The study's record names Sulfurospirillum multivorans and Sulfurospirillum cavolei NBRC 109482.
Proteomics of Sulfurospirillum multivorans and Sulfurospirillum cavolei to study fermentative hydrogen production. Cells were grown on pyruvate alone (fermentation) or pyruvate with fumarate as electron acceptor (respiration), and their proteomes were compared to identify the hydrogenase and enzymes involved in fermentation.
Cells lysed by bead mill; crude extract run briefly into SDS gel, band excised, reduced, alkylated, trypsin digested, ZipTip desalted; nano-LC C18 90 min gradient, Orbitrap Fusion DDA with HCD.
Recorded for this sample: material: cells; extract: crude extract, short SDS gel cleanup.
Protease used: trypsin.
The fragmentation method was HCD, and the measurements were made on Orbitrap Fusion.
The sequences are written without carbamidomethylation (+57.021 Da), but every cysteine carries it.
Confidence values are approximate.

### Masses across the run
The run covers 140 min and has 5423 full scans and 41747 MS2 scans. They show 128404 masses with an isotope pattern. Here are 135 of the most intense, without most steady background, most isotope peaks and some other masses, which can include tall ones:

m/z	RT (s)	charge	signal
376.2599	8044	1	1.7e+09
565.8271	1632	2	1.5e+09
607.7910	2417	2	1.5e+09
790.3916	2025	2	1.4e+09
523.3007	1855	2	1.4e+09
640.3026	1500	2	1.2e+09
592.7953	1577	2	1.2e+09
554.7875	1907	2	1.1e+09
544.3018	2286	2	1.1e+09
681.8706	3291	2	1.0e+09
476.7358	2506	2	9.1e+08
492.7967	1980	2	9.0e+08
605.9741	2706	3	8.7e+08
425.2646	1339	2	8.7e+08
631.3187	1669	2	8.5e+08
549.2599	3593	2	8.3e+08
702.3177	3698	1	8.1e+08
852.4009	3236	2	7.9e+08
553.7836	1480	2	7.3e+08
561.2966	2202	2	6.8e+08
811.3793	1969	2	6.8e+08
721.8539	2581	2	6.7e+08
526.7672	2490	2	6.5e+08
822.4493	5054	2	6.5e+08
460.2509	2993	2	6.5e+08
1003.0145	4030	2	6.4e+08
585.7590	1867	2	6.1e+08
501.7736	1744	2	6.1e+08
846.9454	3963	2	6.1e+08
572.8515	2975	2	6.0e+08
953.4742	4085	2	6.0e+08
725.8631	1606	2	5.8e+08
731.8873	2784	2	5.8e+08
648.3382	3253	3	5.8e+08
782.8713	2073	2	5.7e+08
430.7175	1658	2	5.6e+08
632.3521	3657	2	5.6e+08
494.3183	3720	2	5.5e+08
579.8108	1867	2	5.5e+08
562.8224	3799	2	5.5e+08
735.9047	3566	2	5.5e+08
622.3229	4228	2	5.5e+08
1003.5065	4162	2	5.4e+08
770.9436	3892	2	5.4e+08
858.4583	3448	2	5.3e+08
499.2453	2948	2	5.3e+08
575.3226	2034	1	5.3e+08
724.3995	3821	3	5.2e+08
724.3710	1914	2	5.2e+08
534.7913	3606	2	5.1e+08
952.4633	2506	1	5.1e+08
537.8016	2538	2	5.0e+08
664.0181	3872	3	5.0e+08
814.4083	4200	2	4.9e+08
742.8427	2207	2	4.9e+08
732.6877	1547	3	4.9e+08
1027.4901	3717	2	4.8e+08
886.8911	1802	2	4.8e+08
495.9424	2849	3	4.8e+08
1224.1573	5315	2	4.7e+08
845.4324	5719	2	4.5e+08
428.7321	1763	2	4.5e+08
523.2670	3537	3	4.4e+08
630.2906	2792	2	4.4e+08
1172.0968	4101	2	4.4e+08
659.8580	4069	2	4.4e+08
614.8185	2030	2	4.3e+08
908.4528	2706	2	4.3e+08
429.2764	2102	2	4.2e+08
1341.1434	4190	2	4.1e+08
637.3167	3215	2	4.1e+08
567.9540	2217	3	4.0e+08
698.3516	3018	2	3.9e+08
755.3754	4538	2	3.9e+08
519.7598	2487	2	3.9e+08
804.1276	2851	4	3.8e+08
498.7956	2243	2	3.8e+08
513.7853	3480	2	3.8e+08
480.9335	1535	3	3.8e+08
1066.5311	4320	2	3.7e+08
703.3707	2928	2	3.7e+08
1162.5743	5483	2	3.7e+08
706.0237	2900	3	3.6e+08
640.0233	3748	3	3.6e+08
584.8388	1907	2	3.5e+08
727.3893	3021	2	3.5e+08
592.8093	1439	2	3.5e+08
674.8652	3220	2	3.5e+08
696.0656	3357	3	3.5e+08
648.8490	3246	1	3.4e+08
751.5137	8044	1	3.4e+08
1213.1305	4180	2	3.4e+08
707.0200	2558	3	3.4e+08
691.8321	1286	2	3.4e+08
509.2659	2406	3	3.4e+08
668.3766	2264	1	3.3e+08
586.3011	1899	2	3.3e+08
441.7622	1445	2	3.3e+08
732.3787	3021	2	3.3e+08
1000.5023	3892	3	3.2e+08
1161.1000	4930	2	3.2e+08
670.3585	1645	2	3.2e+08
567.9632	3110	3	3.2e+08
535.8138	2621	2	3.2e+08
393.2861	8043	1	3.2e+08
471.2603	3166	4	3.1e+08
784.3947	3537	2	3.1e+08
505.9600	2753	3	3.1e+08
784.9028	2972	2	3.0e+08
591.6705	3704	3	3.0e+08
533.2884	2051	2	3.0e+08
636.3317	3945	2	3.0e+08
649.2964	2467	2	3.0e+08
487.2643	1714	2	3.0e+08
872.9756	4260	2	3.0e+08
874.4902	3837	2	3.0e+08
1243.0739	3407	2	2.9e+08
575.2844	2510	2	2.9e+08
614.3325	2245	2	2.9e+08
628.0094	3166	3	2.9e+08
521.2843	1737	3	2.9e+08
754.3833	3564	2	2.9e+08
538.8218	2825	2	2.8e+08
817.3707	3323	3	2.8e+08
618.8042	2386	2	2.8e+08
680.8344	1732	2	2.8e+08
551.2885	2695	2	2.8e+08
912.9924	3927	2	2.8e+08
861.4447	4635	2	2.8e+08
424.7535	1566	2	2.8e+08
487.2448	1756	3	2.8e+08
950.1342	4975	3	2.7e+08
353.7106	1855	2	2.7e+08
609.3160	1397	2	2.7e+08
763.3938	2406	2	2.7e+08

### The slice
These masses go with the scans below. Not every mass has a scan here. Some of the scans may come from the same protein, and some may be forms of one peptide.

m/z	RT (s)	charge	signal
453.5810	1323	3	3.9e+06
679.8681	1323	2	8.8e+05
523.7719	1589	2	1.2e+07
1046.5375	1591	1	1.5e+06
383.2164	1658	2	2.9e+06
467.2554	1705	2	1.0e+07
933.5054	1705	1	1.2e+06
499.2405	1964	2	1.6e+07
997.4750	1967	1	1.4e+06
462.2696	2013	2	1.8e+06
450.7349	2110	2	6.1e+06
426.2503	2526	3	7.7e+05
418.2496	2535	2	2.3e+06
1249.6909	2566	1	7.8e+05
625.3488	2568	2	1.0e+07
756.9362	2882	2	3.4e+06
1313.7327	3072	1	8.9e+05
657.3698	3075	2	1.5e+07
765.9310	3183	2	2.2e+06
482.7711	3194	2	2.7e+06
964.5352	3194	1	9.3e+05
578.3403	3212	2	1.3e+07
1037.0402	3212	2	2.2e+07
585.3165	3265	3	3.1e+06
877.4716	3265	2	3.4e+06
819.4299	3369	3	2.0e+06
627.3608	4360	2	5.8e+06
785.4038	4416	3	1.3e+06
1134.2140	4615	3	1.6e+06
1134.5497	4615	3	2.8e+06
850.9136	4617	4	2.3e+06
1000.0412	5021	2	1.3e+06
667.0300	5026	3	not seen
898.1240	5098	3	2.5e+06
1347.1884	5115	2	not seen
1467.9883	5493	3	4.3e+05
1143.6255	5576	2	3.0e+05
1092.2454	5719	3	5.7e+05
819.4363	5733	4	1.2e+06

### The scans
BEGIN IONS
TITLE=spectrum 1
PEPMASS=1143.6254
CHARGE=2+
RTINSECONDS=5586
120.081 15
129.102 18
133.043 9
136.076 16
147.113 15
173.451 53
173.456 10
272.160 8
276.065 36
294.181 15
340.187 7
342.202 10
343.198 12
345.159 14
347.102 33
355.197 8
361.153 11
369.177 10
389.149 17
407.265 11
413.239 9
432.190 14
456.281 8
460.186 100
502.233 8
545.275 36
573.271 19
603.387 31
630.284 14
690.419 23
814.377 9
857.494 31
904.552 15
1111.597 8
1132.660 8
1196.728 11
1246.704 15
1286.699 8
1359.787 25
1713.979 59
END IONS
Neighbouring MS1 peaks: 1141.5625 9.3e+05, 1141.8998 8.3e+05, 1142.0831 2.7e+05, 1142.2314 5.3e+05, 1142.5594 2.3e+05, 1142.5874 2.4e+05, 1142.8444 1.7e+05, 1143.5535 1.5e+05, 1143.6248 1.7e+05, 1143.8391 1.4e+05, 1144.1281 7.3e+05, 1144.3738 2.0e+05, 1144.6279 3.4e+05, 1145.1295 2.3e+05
Putative IDs:
- IACDIPSGILNDLTLSPVIFK (high)
Ion assignments:
120.081	imm(F)
129.102	y1-H2O
133.043	imm(C(cam))
147.113	y1
276.065	int. CD
294.181	y2
345.159	b3
347.102	int. ACD
355.197	int. IPSG
389.149	int. CDI
407.265	y3
432.190	a4
460.186	b4
545.275	a5
573.271	b5
603.387	y5
690.419	y6
814.377	b8
857.494	y16++
904.552	y8
1132.660	y10
1246.704	y11
1359.787	y12
1713.979	y16

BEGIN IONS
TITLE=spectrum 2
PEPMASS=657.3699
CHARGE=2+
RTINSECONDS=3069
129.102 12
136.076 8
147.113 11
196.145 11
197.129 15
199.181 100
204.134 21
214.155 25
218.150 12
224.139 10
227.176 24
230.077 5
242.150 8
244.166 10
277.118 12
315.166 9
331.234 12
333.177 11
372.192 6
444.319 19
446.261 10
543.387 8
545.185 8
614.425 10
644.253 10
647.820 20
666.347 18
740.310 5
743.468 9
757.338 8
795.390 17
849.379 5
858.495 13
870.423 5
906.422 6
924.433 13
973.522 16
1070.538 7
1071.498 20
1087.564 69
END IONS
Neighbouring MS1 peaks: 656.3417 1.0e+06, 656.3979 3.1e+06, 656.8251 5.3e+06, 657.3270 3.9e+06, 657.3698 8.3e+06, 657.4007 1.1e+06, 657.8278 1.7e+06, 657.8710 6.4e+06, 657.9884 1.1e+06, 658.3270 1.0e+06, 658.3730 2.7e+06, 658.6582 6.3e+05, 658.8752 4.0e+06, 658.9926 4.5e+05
Putative IDs:
- LINDDEAVLLAK (high)
Ion assignments:
129.102	y1-H2O
147.113	y1
199.181	a2
218.150	y2
227.176	b2
230.077	int. ND
331.234	y3
444.319	y4
543.387	y5
614.425	y6
743.468	y7
858.495	y8
870.423	b8
973.522	y9
1070.538	y10-NH3
1087.564	y10

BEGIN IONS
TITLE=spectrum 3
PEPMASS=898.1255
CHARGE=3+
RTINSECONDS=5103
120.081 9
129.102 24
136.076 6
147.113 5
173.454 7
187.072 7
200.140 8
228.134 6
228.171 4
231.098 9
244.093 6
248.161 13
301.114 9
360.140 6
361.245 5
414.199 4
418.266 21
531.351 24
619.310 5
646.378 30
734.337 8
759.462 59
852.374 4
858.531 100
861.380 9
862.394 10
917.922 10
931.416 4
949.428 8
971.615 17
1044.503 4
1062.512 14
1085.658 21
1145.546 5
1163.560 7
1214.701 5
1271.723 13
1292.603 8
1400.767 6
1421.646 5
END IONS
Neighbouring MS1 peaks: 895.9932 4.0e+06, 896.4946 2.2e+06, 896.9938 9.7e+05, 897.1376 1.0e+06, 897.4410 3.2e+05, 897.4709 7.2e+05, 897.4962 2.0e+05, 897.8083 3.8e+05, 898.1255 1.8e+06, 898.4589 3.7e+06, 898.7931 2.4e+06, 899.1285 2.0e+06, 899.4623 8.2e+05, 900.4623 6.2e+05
Putative IDs:
- VKDEFDQSLTEEGENIVIDLGLTK (high)
Ion assignments:
120.081	imm(F)
129.102	y1-H2O
147.113	y1
187.072	int. EG
200.140	int. NI-CO
228.134	int. NI
228.171	b2
231.098	int. TE
244.093	int. DQ
248.161	y2
301.114	int. GEN
360.140	int. TEE
361.245	y3
414.199	int. GENI
418.266	y4
531.351	y5
619.310	b5
646.378	y6
734.337	b6
759.462	y7
852.374	b15-H2O++
858.531	y8
861.380	b15++
862.394	b7
917.922	b16++
931.416	b8-H2O
949.428	b8
971.615	y9
1044.503	b9-H2O
1062.512	b9
1085.658	y10
1145.546	b10-H2O
1163.560	b10
1214.701	y11
1271.723	y12
1292.603	b11
1400.767	y13
1421.646	b12

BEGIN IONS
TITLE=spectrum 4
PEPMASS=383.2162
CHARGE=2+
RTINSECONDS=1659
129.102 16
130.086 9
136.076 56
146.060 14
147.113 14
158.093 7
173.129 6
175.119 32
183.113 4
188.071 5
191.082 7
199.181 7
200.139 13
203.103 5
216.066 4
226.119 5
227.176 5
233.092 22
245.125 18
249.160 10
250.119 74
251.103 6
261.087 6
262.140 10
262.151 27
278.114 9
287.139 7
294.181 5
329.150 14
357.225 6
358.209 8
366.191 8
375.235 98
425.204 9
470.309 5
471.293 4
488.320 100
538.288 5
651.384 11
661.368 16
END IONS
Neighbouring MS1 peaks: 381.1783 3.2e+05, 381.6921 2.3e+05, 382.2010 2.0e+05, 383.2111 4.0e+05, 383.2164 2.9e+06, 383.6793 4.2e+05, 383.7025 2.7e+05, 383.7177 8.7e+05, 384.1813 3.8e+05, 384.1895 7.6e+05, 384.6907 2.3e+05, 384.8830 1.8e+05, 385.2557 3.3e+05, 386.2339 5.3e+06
Putative IDs: not identified

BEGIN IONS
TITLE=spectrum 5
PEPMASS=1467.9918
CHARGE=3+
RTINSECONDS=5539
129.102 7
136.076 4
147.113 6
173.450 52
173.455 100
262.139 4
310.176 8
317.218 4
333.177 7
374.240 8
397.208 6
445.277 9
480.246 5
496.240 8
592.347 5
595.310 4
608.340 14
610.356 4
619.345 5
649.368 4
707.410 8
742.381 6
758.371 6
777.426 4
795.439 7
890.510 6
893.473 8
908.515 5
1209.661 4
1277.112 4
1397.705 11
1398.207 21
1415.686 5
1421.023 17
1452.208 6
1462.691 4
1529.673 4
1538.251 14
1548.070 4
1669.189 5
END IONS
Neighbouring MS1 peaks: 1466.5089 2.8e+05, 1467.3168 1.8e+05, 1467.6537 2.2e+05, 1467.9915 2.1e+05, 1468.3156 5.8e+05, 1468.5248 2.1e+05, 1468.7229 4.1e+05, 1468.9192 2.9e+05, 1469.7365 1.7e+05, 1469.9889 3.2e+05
Putative IDs: unidentified

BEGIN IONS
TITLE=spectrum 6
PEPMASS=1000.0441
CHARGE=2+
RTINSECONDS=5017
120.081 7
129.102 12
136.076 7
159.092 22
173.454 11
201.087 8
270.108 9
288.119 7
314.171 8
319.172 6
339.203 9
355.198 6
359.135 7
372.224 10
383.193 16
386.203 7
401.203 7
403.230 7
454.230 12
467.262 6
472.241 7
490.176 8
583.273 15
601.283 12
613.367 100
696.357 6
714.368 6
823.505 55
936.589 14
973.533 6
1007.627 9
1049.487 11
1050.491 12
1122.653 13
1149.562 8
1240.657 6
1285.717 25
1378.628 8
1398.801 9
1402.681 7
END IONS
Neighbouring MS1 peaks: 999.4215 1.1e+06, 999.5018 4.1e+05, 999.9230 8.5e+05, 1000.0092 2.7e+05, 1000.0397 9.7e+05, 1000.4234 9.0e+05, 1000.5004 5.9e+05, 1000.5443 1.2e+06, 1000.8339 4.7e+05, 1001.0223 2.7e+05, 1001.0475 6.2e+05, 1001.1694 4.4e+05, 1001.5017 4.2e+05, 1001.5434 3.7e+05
Putative IDs:
- EASLAEIYDALPIPLQQK (high)
Ion assignments:
129.102	y1-H2O
136.076	imm(Y)
201.087	b2
270.108	b3-H2O
288.119	b3
314.171	int. LAE
339.203	int. PLQ
383.193	b4-H2O
386.203	y3-NH3
401.203	b4
403.230	y3
454.230	b5-H2O
467.262	int. PLQQ
472.241	b5
583.273	b6-H2O
601.283	b6
613.367	y5
696.357	b7-H2O
714.368	b7
823.505	y7
936.589	y8
1007.627	y9
1122.653	y10
1285.717	y11
1398.801	y12

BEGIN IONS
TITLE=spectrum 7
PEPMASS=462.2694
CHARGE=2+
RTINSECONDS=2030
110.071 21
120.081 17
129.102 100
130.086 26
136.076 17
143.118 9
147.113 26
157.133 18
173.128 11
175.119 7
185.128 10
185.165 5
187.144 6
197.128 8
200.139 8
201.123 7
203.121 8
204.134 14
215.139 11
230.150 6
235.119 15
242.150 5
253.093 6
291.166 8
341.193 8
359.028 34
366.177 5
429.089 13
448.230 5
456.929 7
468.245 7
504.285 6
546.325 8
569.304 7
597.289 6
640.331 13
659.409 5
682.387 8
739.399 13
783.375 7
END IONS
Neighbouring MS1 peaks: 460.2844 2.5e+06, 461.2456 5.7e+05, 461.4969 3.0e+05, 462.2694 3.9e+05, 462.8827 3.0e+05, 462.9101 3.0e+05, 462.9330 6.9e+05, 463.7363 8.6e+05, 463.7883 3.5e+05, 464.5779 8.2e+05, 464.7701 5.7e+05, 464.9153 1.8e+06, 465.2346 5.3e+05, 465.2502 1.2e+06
Putative IDs:
- AGILHDIGK (medium)
- AGLLHDIGK (very low)
Ion assignments (first sequence):
110.071	imm(H)
129.102	y1-H2O
130.086	y1-NH3
147.113	y1
204.134	y2
242.150	b3
366.177	int. LHD
569.304	y5
682.387	y6

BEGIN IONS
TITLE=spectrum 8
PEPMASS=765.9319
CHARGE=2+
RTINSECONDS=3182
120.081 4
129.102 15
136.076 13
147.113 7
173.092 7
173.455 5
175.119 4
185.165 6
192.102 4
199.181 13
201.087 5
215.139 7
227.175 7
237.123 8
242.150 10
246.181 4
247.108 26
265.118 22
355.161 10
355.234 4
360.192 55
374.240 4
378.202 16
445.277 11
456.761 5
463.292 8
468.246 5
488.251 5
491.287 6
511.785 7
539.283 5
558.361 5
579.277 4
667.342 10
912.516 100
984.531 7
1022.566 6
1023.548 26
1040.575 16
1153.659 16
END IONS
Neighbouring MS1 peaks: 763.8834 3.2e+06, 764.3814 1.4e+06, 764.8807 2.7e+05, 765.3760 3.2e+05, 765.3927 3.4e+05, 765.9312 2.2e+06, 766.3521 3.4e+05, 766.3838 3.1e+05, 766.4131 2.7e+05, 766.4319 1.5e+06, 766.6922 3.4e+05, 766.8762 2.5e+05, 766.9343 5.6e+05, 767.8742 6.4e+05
Putative IDs:
- YTIIQPEQIAQVK (high)
Ion assignments:
129.102	y1-H2O
136.076	imm(Y)
147.113	y1
199.181	int. II-CO
215.139	int. TI
227.175	int. II
237.123	a2
242.150	int. IQ
246.181	y2
247.108	b2-H2O
265.118	b2
355.161	int. QPE
355.234	int. IIQ
360.192	b3-H2O
374.240	y3
378.202	b3
445.277	y4
456.761	y8++
463.292	a4
468.246	int. IQPE
491.287	b4
511.785	y9-H2O++
539.283	int. PEQIA
558.361	y5
667.342	int. PEQIAQ
912.516	y8
1022.566	y9-H2O
1023.548	y9-NH3
1040.575	y9
1153.659	y10

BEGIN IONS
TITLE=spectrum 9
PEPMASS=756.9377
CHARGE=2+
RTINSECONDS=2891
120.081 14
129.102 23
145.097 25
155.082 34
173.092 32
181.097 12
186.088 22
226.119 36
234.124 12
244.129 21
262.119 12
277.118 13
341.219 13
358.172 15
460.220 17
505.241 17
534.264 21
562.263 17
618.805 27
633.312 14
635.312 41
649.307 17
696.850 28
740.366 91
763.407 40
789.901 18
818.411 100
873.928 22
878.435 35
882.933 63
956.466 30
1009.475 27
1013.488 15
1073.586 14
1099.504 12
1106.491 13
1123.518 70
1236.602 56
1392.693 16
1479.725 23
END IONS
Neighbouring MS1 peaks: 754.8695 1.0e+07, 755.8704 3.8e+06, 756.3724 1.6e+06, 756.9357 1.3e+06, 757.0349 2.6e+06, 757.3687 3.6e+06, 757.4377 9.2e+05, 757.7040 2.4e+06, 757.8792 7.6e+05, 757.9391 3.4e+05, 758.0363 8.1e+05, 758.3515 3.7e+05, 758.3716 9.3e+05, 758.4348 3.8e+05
Putative IDs:
- LINVVNIKDDELK (low)
Ion assignments:
129.102	y1-H2O
341.219	b3
1073.586	y9
Another precursor seems to contribute: ATANFEGVSGVINMDKTGNSTR/3 at m/z 757.03, with b2 173.092, b3 244.129, b4 358.172, b5 505.241, y5 534.264, y6 635.312, y7 763.407, y8 878.435, y9 1009.475, y10 1123.518, y11 1236.602, y13 1392.693, y14 1479.725

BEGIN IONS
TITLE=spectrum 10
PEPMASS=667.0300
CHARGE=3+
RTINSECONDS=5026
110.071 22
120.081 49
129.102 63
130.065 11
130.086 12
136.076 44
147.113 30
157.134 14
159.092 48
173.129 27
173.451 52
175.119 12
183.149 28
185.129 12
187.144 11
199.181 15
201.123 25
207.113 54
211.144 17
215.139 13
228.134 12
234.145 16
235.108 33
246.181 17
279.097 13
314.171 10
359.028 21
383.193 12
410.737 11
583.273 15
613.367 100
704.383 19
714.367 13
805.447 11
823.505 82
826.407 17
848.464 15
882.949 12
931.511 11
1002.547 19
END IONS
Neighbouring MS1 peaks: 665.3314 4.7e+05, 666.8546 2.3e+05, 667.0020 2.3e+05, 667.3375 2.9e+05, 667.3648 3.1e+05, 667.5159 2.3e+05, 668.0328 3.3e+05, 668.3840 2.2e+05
Same neutral mass as scan 6, at another charge and at about the same time. The peaks in common include that scan's b7, y5 and y7.
Putative IDs:
- EASLAEIYDALPIPLQQK (low)
Ion assignments:
129.102	y1-H2O
130.086	y1-NH3
136.076	imm(Y)
147.113	y1
314.171	int. LAE
383.193	b4-H2O
583.273	b6-H2O
613.367	y5
714.367	b7
823.505	y7

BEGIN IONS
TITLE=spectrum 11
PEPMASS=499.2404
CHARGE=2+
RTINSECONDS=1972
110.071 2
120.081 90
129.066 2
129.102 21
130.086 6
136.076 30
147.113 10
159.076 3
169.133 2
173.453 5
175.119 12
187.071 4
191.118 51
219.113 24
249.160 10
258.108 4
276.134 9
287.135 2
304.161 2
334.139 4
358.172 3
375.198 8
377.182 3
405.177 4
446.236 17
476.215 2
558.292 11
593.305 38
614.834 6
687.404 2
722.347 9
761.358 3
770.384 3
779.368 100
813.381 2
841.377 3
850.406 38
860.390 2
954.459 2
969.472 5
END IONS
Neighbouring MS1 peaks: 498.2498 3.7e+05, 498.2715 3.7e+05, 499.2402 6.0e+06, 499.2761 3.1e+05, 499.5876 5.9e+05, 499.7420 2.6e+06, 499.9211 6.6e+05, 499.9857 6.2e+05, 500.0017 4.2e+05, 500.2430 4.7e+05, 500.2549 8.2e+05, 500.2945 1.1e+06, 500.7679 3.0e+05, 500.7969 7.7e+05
Putative IDs:
- FAGEFAAER (high)
Ion assignments:
120.081	imm(F)
129.066	int. AG
159.076	int. GE-CO
175.119	y1
187.071	int. GE
191.118	a2
219.113	b2
258.108	int. AGE
276.134	b3
287.135	y2-NH3
304.161	y2
334.139	int. GEF
358.172	y3-NH3
375.198	y3
377.182	a4
405.177	b4
446.236	y4
593.305	y5
722.347	y6
761.358	y7-H2O
779.368	y7
850.406	y8

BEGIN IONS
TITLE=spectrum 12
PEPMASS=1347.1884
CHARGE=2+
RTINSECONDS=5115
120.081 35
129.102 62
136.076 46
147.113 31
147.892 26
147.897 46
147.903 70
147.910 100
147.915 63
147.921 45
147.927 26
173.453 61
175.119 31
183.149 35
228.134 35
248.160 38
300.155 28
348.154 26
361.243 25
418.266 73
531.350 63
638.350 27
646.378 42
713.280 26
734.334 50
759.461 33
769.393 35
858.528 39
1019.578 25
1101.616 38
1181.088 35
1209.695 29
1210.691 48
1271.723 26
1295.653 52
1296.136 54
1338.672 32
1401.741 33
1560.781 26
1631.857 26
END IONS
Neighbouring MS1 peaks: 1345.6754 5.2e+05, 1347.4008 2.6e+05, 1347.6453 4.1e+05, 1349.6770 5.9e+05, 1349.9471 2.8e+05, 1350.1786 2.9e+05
Putative IDs:
- VKDEFDQSLTEEGENIVIDLGLTK selected as M+1 (fairly high)
Ion assignments:
120.081	imm(F)
129.102	y1-H2O
147.113	y1
248.160	y2
361.243	y3
418.266	y4
531.350	y5
646.378	y6
734.334	b6
759.461	y7
858.528	y8
1271.723	y12

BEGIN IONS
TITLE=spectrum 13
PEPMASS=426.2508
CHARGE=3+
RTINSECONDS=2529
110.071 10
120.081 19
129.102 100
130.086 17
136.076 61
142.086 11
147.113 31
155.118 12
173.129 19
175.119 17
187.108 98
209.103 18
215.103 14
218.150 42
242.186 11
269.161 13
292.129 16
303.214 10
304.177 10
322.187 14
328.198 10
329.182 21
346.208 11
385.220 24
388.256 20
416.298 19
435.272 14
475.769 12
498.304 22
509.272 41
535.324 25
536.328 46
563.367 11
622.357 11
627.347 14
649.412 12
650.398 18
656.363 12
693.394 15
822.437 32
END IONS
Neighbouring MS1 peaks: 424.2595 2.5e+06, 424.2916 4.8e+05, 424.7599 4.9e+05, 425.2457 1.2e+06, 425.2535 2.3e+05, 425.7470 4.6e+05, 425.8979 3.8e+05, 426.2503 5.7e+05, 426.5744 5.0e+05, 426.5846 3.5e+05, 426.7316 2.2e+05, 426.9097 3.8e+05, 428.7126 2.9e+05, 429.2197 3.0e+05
Putative IDs:
- REVLESFLKR (high)
Ion assignments:
120.081	imm(F)
175.119	y1
303.214	y2
385.220	b3
416.298	y3
498.304	b4
563.367	y4
627.347	b5
650.398	y5

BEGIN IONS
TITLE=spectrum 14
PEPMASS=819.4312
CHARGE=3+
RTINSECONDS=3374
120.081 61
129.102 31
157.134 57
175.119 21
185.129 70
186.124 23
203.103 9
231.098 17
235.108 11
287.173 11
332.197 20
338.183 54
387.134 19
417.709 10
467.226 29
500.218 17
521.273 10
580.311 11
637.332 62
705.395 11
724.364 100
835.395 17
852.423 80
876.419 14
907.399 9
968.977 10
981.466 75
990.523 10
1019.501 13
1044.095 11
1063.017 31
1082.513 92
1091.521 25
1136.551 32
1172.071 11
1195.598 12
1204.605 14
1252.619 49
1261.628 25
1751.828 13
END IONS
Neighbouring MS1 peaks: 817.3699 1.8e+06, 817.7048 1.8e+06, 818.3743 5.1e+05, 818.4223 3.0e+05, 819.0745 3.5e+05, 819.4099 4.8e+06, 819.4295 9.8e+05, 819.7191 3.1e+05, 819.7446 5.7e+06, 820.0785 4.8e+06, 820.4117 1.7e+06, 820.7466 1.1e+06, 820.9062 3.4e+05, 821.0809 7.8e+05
Putative IDs: no peptide assigned

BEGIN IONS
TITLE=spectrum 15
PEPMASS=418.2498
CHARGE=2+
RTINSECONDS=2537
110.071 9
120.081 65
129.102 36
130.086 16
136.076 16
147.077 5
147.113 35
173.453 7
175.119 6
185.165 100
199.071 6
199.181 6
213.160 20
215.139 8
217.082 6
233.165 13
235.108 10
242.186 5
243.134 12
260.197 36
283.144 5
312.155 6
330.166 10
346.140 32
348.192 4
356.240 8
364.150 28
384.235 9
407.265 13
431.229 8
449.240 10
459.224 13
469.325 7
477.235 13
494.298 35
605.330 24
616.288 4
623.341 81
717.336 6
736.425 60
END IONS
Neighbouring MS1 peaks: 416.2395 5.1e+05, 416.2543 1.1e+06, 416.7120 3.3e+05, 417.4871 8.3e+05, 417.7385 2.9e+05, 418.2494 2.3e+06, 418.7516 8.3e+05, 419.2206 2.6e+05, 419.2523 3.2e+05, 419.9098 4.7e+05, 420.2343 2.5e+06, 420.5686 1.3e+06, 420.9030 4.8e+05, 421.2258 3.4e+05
Putative IDs:
- VLESFLK (medium)
- VLESFIK (very low)
Ion assignments (first sequence):
120.081	imm(F)
129.102	y1-H2O
130.086	y1-NH3
147.113	y1
185.165	a2
199.071	int. ES-H2O
213.160	b2
215.139	int. LE-CO
217.082	int. ES
235.108	int. SF
242.186	y2-H2O
243.134	int. LE
260.197	y2
312.155	int. LES-H2O
330.166	int. LES
346.140	int. ESF-H2O
348.192	int. SFL
364.150	int. ESF
407.265	y3
477.235	int. LESF
494.298	y4
605.330	y5-H2O
623.341	y5
736.425	y6

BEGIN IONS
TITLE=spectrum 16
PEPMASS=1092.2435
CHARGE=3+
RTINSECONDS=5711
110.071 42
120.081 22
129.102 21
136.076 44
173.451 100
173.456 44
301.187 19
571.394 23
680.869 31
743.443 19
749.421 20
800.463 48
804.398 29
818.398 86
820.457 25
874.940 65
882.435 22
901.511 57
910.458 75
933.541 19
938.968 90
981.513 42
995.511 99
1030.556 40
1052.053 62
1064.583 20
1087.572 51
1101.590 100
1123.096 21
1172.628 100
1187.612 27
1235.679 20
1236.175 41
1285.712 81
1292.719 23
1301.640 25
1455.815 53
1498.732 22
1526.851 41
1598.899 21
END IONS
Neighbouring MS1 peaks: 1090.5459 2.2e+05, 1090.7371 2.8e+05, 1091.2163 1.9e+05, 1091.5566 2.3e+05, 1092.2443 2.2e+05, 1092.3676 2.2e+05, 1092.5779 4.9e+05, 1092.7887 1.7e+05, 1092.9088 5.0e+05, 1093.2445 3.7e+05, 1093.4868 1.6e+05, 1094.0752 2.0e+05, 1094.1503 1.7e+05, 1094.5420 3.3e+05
Putative IDs:
- ASYGQNALGHSLEVAHLAGIIAAETGGDVLLAR (fairly high)
Ion assignments:
110.071	imm(H)
136.076	imm(Y)
571.394	y5
743.443	y7
800.463	y8
818.398	b16++
874.940	b17++
901.511	y9
910.458	b18++
938.968	b19++
995.511	b20++
1030.556	y10
1052.053	b21++
1087.572	b22++
1101.590	y11
1123.096	b23++
1172.628	y12
1187.612	b24++
1235.679	y25++
1236.175	y25++ M+1
1285.712	y13
1455.815	y15
1498.732	b15
1526.851	y16

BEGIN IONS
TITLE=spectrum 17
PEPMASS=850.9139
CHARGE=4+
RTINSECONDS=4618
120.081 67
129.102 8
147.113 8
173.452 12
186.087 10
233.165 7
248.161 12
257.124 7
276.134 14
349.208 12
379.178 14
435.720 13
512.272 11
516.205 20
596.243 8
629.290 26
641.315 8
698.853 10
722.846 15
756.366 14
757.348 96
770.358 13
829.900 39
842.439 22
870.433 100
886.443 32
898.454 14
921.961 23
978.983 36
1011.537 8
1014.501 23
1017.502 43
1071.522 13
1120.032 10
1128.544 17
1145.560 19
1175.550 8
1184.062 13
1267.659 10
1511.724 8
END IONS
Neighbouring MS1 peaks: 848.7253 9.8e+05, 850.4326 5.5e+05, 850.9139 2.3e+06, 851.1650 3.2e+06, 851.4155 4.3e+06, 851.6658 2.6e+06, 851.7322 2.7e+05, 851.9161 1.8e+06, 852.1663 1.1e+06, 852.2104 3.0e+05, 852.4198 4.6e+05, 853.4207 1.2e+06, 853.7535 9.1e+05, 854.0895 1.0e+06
Putative IDs:
- DREDLQLFQNNANALFDEGAQLKEEYTTK (high)
Ion assignments:
120.081	imm(F)
129.102	y1-H2O
147.113	y1
186.087	int. NA
248.161	y2
257.124	int. ANA
276.134	int. FQ
349.208	y3
379.178	b6++
435.720	b7++
512.272	y4
516.205	b4
629.290	b5
641.315	y5
698.853	y12++
722.846	b12++
756.366	y13++
757.348	b6
770.358	y6
829.900	y14++
842.439	a7
870.433	b7
886.443	y15++
898.454	y7
921.961	y16++
978.983	y17++
1011.537	y8
1014.501	y18++
1017.502	b8
1071.522	y19++
1120.032	y20-NH3++
1128.544	y20++
1145.560	b9
1184.062	y21-NH3++
1267.659	y11
1511.724	y13

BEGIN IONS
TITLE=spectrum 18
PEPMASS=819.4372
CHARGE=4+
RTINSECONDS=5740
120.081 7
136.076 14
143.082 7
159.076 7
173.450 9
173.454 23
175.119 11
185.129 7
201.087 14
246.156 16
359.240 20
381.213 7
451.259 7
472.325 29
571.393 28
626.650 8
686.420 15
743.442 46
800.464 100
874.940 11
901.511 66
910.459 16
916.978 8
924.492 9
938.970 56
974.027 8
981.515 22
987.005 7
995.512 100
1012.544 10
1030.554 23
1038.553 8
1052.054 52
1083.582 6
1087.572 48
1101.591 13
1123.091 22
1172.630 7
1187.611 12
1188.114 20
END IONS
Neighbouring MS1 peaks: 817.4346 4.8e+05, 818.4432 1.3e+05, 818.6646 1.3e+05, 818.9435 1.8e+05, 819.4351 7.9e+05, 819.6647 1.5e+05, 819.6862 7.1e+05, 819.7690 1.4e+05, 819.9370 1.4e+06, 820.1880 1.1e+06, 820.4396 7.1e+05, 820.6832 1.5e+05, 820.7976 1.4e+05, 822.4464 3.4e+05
The same neutral mass as scan 16, in a different charge state and at about the same time. Recurring here: that scan's b24++, y5, y7, y8, y9, y10, y11 and y12.
Putative IDs:
- ASYGQNALGHSLEVAHLAGIIAAETGGDVLLAR (high)
Ion assignments:
136.076	imm(Y)
143.082	int. AA
159.076	b2
175.119	y1
185.129	int. AL
201.087	int. AE
246.156	y2
359.240	y3
451.259	y9++
472.325	y4
571.393	y5
686.420	y6
743.442	y7
800.464	y8
874.940	b17++
901.511	y9
910.459	b18++
938.970	b19++
987.005	b20-NH3++
995.512	b20++
1012.544	y10-H2O
1030.554	y10
1052.054	b21++
1083.582	y11-H2O
1087.572	b22++
1101.591	y11
1123.091	b23++
1172.630	y12
1187.611	b24++
1188.114	b24++ M+1

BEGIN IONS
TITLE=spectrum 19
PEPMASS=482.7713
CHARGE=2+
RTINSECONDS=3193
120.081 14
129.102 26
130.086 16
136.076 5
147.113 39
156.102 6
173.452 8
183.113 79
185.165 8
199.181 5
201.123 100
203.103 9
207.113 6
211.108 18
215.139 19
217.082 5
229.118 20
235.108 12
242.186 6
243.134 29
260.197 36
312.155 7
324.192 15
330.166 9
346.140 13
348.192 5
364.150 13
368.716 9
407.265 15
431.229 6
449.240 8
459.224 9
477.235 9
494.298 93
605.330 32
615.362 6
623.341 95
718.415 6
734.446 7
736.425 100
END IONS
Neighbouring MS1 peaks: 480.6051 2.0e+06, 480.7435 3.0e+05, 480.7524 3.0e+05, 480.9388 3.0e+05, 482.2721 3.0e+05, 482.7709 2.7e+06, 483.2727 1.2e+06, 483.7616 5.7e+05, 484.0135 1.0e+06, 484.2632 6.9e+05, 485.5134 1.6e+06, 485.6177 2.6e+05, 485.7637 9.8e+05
Putative IDs:
- EVLESFLK (high)
Ion assignments:
120.081	imm(F)
129.102	y1-H2O
130.086	y1-NH3
147.113	y1
201.123	a2
207.113	int. SF-CO
211.108	b2-H2O
215.139	int. LE-CO
217.082	int. ES
229.118	b2
235.108	int. SF
242.186	y2-H2O
243.134	int. LE
260.197	y2
312.155	int. LES-H2O
324.192	b3-H2O
330.166	int. LES
346.140	int. ESF-H2O
348.192	int. SFL
364.150	int. ESF
368.716	y6++
407.265	y3
477.235	int. LESF
494.298	y4
605.330	y5-H2O
623.341	y5
718.415	y6-H2O
736.425	y6

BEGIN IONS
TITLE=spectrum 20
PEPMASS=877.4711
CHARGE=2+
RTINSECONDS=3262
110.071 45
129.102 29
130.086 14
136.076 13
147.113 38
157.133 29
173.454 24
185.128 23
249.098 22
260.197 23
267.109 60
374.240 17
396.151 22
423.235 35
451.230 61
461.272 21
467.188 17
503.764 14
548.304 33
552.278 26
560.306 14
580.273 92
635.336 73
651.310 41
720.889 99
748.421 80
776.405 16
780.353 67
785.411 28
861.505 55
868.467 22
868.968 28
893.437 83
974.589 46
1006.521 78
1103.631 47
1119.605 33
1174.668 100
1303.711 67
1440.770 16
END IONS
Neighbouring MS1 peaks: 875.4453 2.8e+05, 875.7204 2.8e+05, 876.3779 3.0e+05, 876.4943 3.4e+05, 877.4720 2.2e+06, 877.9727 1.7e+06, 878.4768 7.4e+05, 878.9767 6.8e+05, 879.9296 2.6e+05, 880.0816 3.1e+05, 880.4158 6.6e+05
Putative IDs:
- AIEHEAELILSSSNIK (high)
Ion assignments:
110.071	imm(H)
129.102	y1-H2O
130.086	y1-NH3
147.113	y1
157.133	a2
185.128	b2
249.098	int. EH-H2O
260.197	y2
267.109	int. EH
374.240	y3
396.151	int. EHE
423.235	a4
451.230	b4
461.272	y4
467.188	int. EHEA
503.764	b9++
548.304	y5
552.278	a5
560.306	b10++
580.273	b5
635.336	y6
651.310	b6
720.889	y13++
748.421	y7
776.405	y14-H2O++
780.353	b7
785.411	y14++
861.505	y8
868.467	p-H2O++
868.968	p-H2O++ M+1
893.437	b8
974.589	y9
1006.521	b9
1103.631	y10
1119.605	b10
1174.668	y11
1303.711	y12
1440.770	y13

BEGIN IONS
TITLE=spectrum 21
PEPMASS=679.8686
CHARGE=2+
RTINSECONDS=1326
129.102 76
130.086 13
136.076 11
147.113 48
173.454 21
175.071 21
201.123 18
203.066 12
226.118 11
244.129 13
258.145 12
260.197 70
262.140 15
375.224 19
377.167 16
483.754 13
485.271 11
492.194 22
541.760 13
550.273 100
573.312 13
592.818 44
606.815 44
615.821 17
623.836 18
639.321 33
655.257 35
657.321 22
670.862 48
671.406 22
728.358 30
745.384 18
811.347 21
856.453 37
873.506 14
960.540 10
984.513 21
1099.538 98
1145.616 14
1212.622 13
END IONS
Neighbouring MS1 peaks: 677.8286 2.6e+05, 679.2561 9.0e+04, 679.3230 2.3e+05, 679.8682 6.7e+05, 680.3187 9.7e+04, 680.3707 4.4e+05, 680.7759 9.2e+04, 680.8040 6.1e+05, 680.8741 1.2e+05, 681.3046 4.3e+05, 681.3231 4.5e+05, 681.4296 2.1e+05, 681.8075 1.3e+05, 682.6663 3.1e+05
Putative IDs:
- RLEEEAKQDIK (high)
Ion assignments:
129.102	y1-H2O
130.086	y1-NH3
147.113	y1
260.197	y2
375.224	y3
483.754	b8-H2O++
485.271	y4-H2O
541.760	b9-NH3++
550.273	b9++
592.818	y10-H2O++
606.815	b10++
657.321	b5
670.862	p-H2O++
728.358	b6
856.453	b7
984.513	b8
1099.538	b9
1212.622	b10

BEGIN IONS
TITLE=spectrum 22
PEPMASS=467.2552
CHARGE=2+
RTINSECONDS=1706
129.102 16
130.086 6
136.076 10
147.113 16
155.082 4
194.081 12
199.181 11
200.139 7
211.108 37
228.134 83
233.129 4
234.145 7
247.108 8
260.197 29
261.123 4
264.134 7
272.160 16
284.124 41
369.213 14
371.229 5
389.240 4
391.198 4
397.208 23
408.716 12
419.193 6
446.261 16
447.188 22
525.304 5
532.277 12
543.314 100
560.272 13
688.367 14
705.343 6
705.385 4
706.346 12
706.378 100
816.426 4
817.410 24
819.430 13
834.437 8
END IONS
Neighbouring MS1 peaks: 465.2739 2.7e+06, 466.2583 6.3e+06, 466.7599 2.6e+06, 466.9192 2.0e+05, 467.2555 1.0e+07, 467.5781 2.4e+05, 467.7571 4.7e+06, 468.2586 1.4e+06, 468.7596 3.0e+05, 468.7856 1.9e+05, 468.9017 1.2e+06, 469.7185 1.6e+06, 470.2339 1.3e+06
Putative IDs:
- VQYPGEIK (high)
Ion assignments:
129.102	y1-H2O
130.086	y1-NH3
136.076	imm(Y)
147.113	y1
155.082	int. PG
200.139	a2
211.108	b2-NH3
228.134	b2
233.129	int. YP-CO
260.197	y2
261.123	int. YP
272.160	y5++
284.124	int. PGE
371.229	y3-H2O
389.240	y3
391.198	b3
397.208	int. PGEI
408.716	y7-H2O++
446.261	y4
447.188	int. YPGE
525.304	y5-H2O
543.314	y5
688.367	y6-H2O
706.378	y6
816.426	y7-H2O
817.410	y7-NH3
834.437	y7

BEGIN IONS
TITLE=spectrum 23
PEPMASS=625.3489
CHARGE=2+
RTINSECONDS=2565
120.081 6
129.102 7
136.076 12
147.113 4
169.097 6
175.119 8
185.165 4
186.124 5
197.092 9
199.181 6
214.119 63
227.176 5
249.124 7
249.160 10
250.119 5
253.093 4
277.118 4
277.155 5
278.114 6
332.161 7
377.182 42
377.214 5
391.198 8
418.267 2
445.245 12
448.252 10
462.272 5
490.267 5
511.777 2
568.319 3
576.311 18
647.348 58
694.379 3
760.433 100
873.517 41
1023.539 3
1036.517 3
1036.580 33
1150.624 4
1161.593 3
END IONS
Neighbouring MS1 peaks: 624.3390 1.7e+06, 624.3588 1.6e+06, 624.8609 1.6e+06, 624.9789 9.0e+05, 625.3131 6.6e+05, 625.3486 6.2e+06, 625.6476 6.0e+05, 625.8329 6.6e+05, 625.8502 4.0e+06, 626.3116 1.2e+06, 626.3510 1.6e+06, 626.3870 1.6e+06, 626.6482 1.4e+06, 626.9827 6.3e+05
Putative IDs:
- VNYILAQATTR (high)
Ion assignments:
136.076	imm(Y)
175.119	y1
186.124	a2
197.092	b2-NH3
199.181	int. IL-CO
214.119	b2
227.176	int. IL
249.160	int. YI-CO
250.119	int. NY-CO
277.155	int. YI
278.114	int. NY
377.182	b3
377.214	y3
391.198	int. NYI
448.252	y4
462.272	a4
490.267	b4
576.311	y5
647.348	y6
760.433	y7
873.517	y8
1036.580	y9
1150.624	y10

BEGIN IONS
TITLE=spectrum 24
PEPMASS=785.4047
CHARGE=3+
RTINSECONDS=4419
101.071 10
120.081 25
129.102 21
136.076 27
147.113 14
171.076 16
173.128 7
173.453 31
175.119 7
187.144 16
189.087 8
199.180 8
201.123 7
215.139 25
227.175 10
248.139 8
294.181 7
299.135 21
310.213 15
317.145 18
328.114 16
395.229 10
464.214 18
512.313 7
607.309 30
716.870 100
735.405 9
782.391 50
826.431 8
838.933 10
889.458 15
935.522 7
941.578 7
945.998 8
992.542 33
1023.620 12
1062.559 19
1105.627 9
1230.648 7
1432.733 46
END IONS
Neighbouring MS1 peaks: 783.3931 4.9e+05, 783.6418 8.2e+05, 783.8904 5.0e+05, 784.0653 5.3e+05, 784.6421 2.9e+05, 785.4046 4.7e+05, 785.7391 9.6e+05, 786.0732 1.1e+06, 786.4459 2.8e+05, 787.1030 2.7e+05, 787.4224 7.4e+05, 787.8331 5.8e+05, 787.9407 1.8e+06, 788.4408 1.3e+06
Putative IDs:
- STQFLTLMPDDIGSLKPDTFK (high)
Ion assignments:
101.071	imm(Q)
120.081	imm(F)
129.102	y1-H2O
147.113	y1
171.076	b2-H2O
173.128	int. SL-CO
187.144	int. LT-CO
189.087	b2
201.123	int. SL
215.139	int. LT
294.181	y2
299.135	b3-H2O
317.145	b3
328.114	int. PDD
395.229	y3
464.214	b4
607.309	y5
716.870	y13++
735.405	y6
782.391	y14++
838.933	y15++
889.458	y16++
935.522	y8
945.998	y17++
992.542	y9
1105.627	y10
1432.733	y13

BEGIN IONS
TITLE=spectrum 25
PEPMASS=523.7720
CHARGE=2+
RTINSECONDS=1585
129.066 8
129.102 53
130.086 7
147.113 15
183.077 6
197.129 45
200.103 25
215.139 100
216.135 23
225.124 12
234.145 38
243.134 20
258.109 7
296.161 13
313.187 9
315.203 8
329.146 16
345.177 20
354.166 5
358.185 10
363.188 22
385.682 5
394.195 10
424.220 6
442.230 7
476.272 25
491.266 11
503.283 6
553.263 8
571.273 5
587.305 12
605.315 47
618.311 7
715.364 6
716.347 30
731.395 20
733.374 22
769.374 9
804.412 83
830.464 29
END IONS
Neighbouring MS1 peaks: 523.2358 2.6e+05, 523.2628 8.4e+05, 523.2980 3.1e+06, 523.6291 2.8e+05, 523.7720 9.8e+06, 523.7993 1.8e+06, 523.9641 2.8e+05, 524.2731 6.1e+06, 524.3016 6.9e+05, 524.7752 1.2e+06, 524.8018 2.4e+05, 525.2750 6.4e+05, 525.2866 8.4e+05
Putative IDs:
- EIAQEIESK (high)
Ion assignments:
129.102	y1-H2O
130.086	y1-NH3
147.113	y1
200.103	int. AQ
215.139	a2
216.135	y2-H2O
225.124	b2-H2O
234.145	y2
243.134	b2
258.109	int. QE
296.161	b3-H2O
313.187	int. IAQ
329.146	int. AQE
345.177	y3-H2O
358.185	y6-H2O++
363.188	y3
394.195	y7-NH3++
424.220	b4-H2O
442.230	b4
476.272	y4
553.263	b5-H2O
571.273	b5
587.305	y5-H2O
605.315	y5
715.364	y6-H2O
716.347	y6-NH3
733.374	y6
804.412	y7

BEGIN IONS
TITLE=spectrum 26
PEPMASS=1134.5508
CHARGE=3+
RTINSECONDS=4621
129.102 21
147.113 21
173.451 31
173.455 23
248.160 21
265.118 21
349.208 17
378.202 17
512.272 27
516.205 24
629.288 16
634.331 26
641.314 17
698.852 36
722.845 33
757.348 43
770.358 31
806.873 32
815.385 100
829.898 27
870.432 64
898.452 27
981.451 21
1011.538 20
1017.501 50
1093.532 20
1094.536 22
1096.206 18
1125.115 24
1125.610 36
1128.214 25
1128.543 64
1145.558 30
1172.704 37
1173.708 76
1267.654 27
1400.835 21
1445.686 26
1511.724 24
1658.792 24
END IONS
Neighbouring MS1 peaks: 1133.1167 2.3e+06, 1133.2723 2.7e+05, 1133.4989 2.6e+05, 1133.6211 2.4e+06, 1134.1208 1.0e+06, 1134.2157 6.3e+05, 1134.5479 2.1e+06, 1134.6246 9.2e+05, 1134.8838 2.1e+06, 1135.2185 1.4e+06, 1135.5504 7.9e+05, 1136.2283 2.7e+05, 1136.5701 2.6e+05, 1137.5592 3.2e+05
Putative IDs:
- DREDLQLFQNNANALFDEGAQLKEEYTTK selected as M+1 (high)
Ion assignments:
129.102	y1-H2O
147.113	y1
248.160	y2
265.118	int. YT
349.208	y3
512.272	y4
516.205	b4
629.288	b5
634.331	y11++
641.314	y5
698.852	y12++
722.845	b12++
757.348	b6
770.358	y6
806.873	b14-NH3++
815.385	b14++
829.898	y14++
870.432	b7
898.452	y7
1011.538	y8
1017.501	b8
1128.214	p-H2O+++
1128.543	y20++
1145.558	b9
1267.654	y11
1511.724	y13
1658.792	y14

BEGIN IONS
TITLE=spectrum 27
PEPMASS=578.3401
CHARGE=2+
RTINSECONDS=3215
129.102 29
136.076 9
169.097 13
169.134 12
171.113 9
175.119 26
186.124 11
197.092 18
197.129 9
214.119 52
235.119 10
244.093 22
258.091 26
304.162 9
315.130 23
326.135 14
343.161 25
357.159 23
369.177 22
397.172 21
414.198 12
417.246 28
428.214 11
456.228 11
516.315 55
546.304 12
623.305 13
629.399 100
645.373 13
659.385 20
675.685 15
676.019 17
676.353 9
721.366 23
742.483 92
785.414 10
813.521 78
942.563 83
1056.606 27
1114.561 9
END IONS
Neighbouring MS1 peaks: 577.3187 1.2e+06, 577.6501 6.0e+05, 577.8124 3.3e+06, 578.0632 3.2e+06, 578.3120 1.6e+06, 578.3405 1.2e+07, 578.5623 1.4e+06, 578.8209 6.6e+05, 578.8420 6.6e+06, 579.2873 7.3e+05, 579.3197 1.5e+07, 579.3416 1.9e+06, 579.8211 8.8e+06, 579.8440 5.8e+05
Putative IDs:
- VNEALIVLER (low)
- VNEALLVLER (low)
Ion assignments (first sequence):
175.119	y1
186.124	a2
197.092	b2-NH3
214.119	b2
244.093	int. NE
304.162	y2
315.130	int. NEA
326.135	b3-NH3
343.161	b3
397.172	b4-NH3
414.198	b4
417.246	y3
428.214	int. NEAL
516.315	y4
629.399	y5
742.483	y6
813.521	y7
942.563	y8
1056.606	y9

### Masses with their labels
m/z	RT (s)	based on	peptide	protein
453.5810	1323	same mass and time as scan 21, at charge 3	RLEEEAKQDIK	rny
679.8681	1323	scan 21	RLEEEAKQDIK	rny
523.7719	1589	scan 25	EIAQEIESK	rny
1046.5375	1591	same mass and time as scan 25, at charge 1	EIAQEIESK	rny
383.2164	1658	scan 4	unassigned	-
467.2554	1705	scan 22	VQYPGEIK	rny
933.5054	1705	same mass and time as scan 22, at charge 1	VQYPGEIK	rny
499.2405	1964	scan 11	FAGEFAAER	rny
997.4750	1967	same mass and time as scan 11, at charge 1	FAGEFAAER	rny
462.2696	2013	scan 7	AGILHDIGK (I or L uncertain)	rny
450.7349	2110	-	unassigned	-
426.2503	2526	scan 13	REVLESFLKR	rny
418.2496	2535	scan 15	VLESFLK (I or L uncertain)	rny
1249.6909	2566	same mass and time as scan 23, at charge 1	VNYILAQATTR	rny
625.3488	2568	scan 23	VNYILAQATTR	rny
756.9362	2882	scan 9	LINVVNIKDDELK (uncertain)	rny, if the peptide is right
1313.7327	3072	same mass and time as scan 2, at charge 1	LINDDEAVLLAK	rny
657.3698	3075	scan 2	LINDDEAVLLAK	rny
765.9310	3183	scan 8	YTIIQPEQIAQVK	Hydrolase (HAD superfamily) (A0AA86APL2)
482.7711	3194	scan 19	EVLESFLK	rny
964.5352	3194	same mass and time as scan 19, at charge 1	EVLESFLK	rny
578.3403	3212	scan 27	VNEALIVLER (I or L uncertain)	rny
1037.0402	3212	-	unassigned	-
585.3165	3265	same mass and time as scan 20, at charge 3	AIEHEAELILSSSNIK	rny
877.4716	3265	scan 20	AIEHEAELILSSSNIK	rny
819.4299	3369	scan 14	unassigned	-
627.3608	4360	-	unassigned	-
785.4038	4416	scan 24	STQFLTLMPDDIGSLKPDTFK	Hydrolase (HAD superfamily) (A0AA86APL2)
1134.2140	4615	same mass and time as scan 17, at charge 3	DREDLQLFQNNANALFDEGAQLKEEYTTK	rny
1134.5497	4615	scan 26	DREDLQLFQNNANALFDEGAQLKEEYTTK selected as M+1	rny
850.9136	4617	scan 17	DREDLQLFQNNANALFDEGAQLKEEYTTK	rny
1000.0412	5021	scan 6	EASLAEIYDALPIPLQQK	Hydrolase (HAD superfamily) (A0AA86APL2)
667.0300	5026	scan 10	EASLAEIYDALPIPLQQK (uncertain)	Hydrolase (HAD superfamily) (A0AA86APL2), if the peptide is right
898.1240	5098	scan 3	VKDEFDQSLTEEGENIVIDLGLTK	rny
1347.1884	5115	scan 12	VKDEFDQSLTEEGENIVIDLGLTK selected as M+1	rny
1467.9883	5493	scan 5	unassigned	-
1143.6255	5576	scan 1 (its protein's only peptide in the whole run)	IACDIPSGILNDLTLSPVIFK	nnr (rests on one peptide)
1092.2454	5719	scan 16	ASYGQNALGHSLEVAHLAGIIAAETGGDVLLAR	rny
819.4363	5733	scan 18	ASYGQNALGHSLEVAHLAGIIAAETGGDVLLAR	rny

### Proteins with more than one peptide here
- Scans 2, 3, 7, 11, 12, 13, 15, 16, 17, 18, 19, 20, 21, 22, 23, 25, 26 and 27: 15 peptides of Ribonuclease Y (rny, A0AA86DZE5). These scans cover residues 19-34, 81-119, 150-160, 163-182, 264-287, 303-335, 337-345, 408-417 and 451-479 of its 493 residues. Scan 9 may belong here too.
- Scans 6, 8 and 24: 3 peptides of Hydrolase (HAD superfamily) (SMUL_3183, A0AA86APL2). These scans cover residues 81-98, 325-345 and 593-605 of its 761 residues. Scan 10 may belong here too.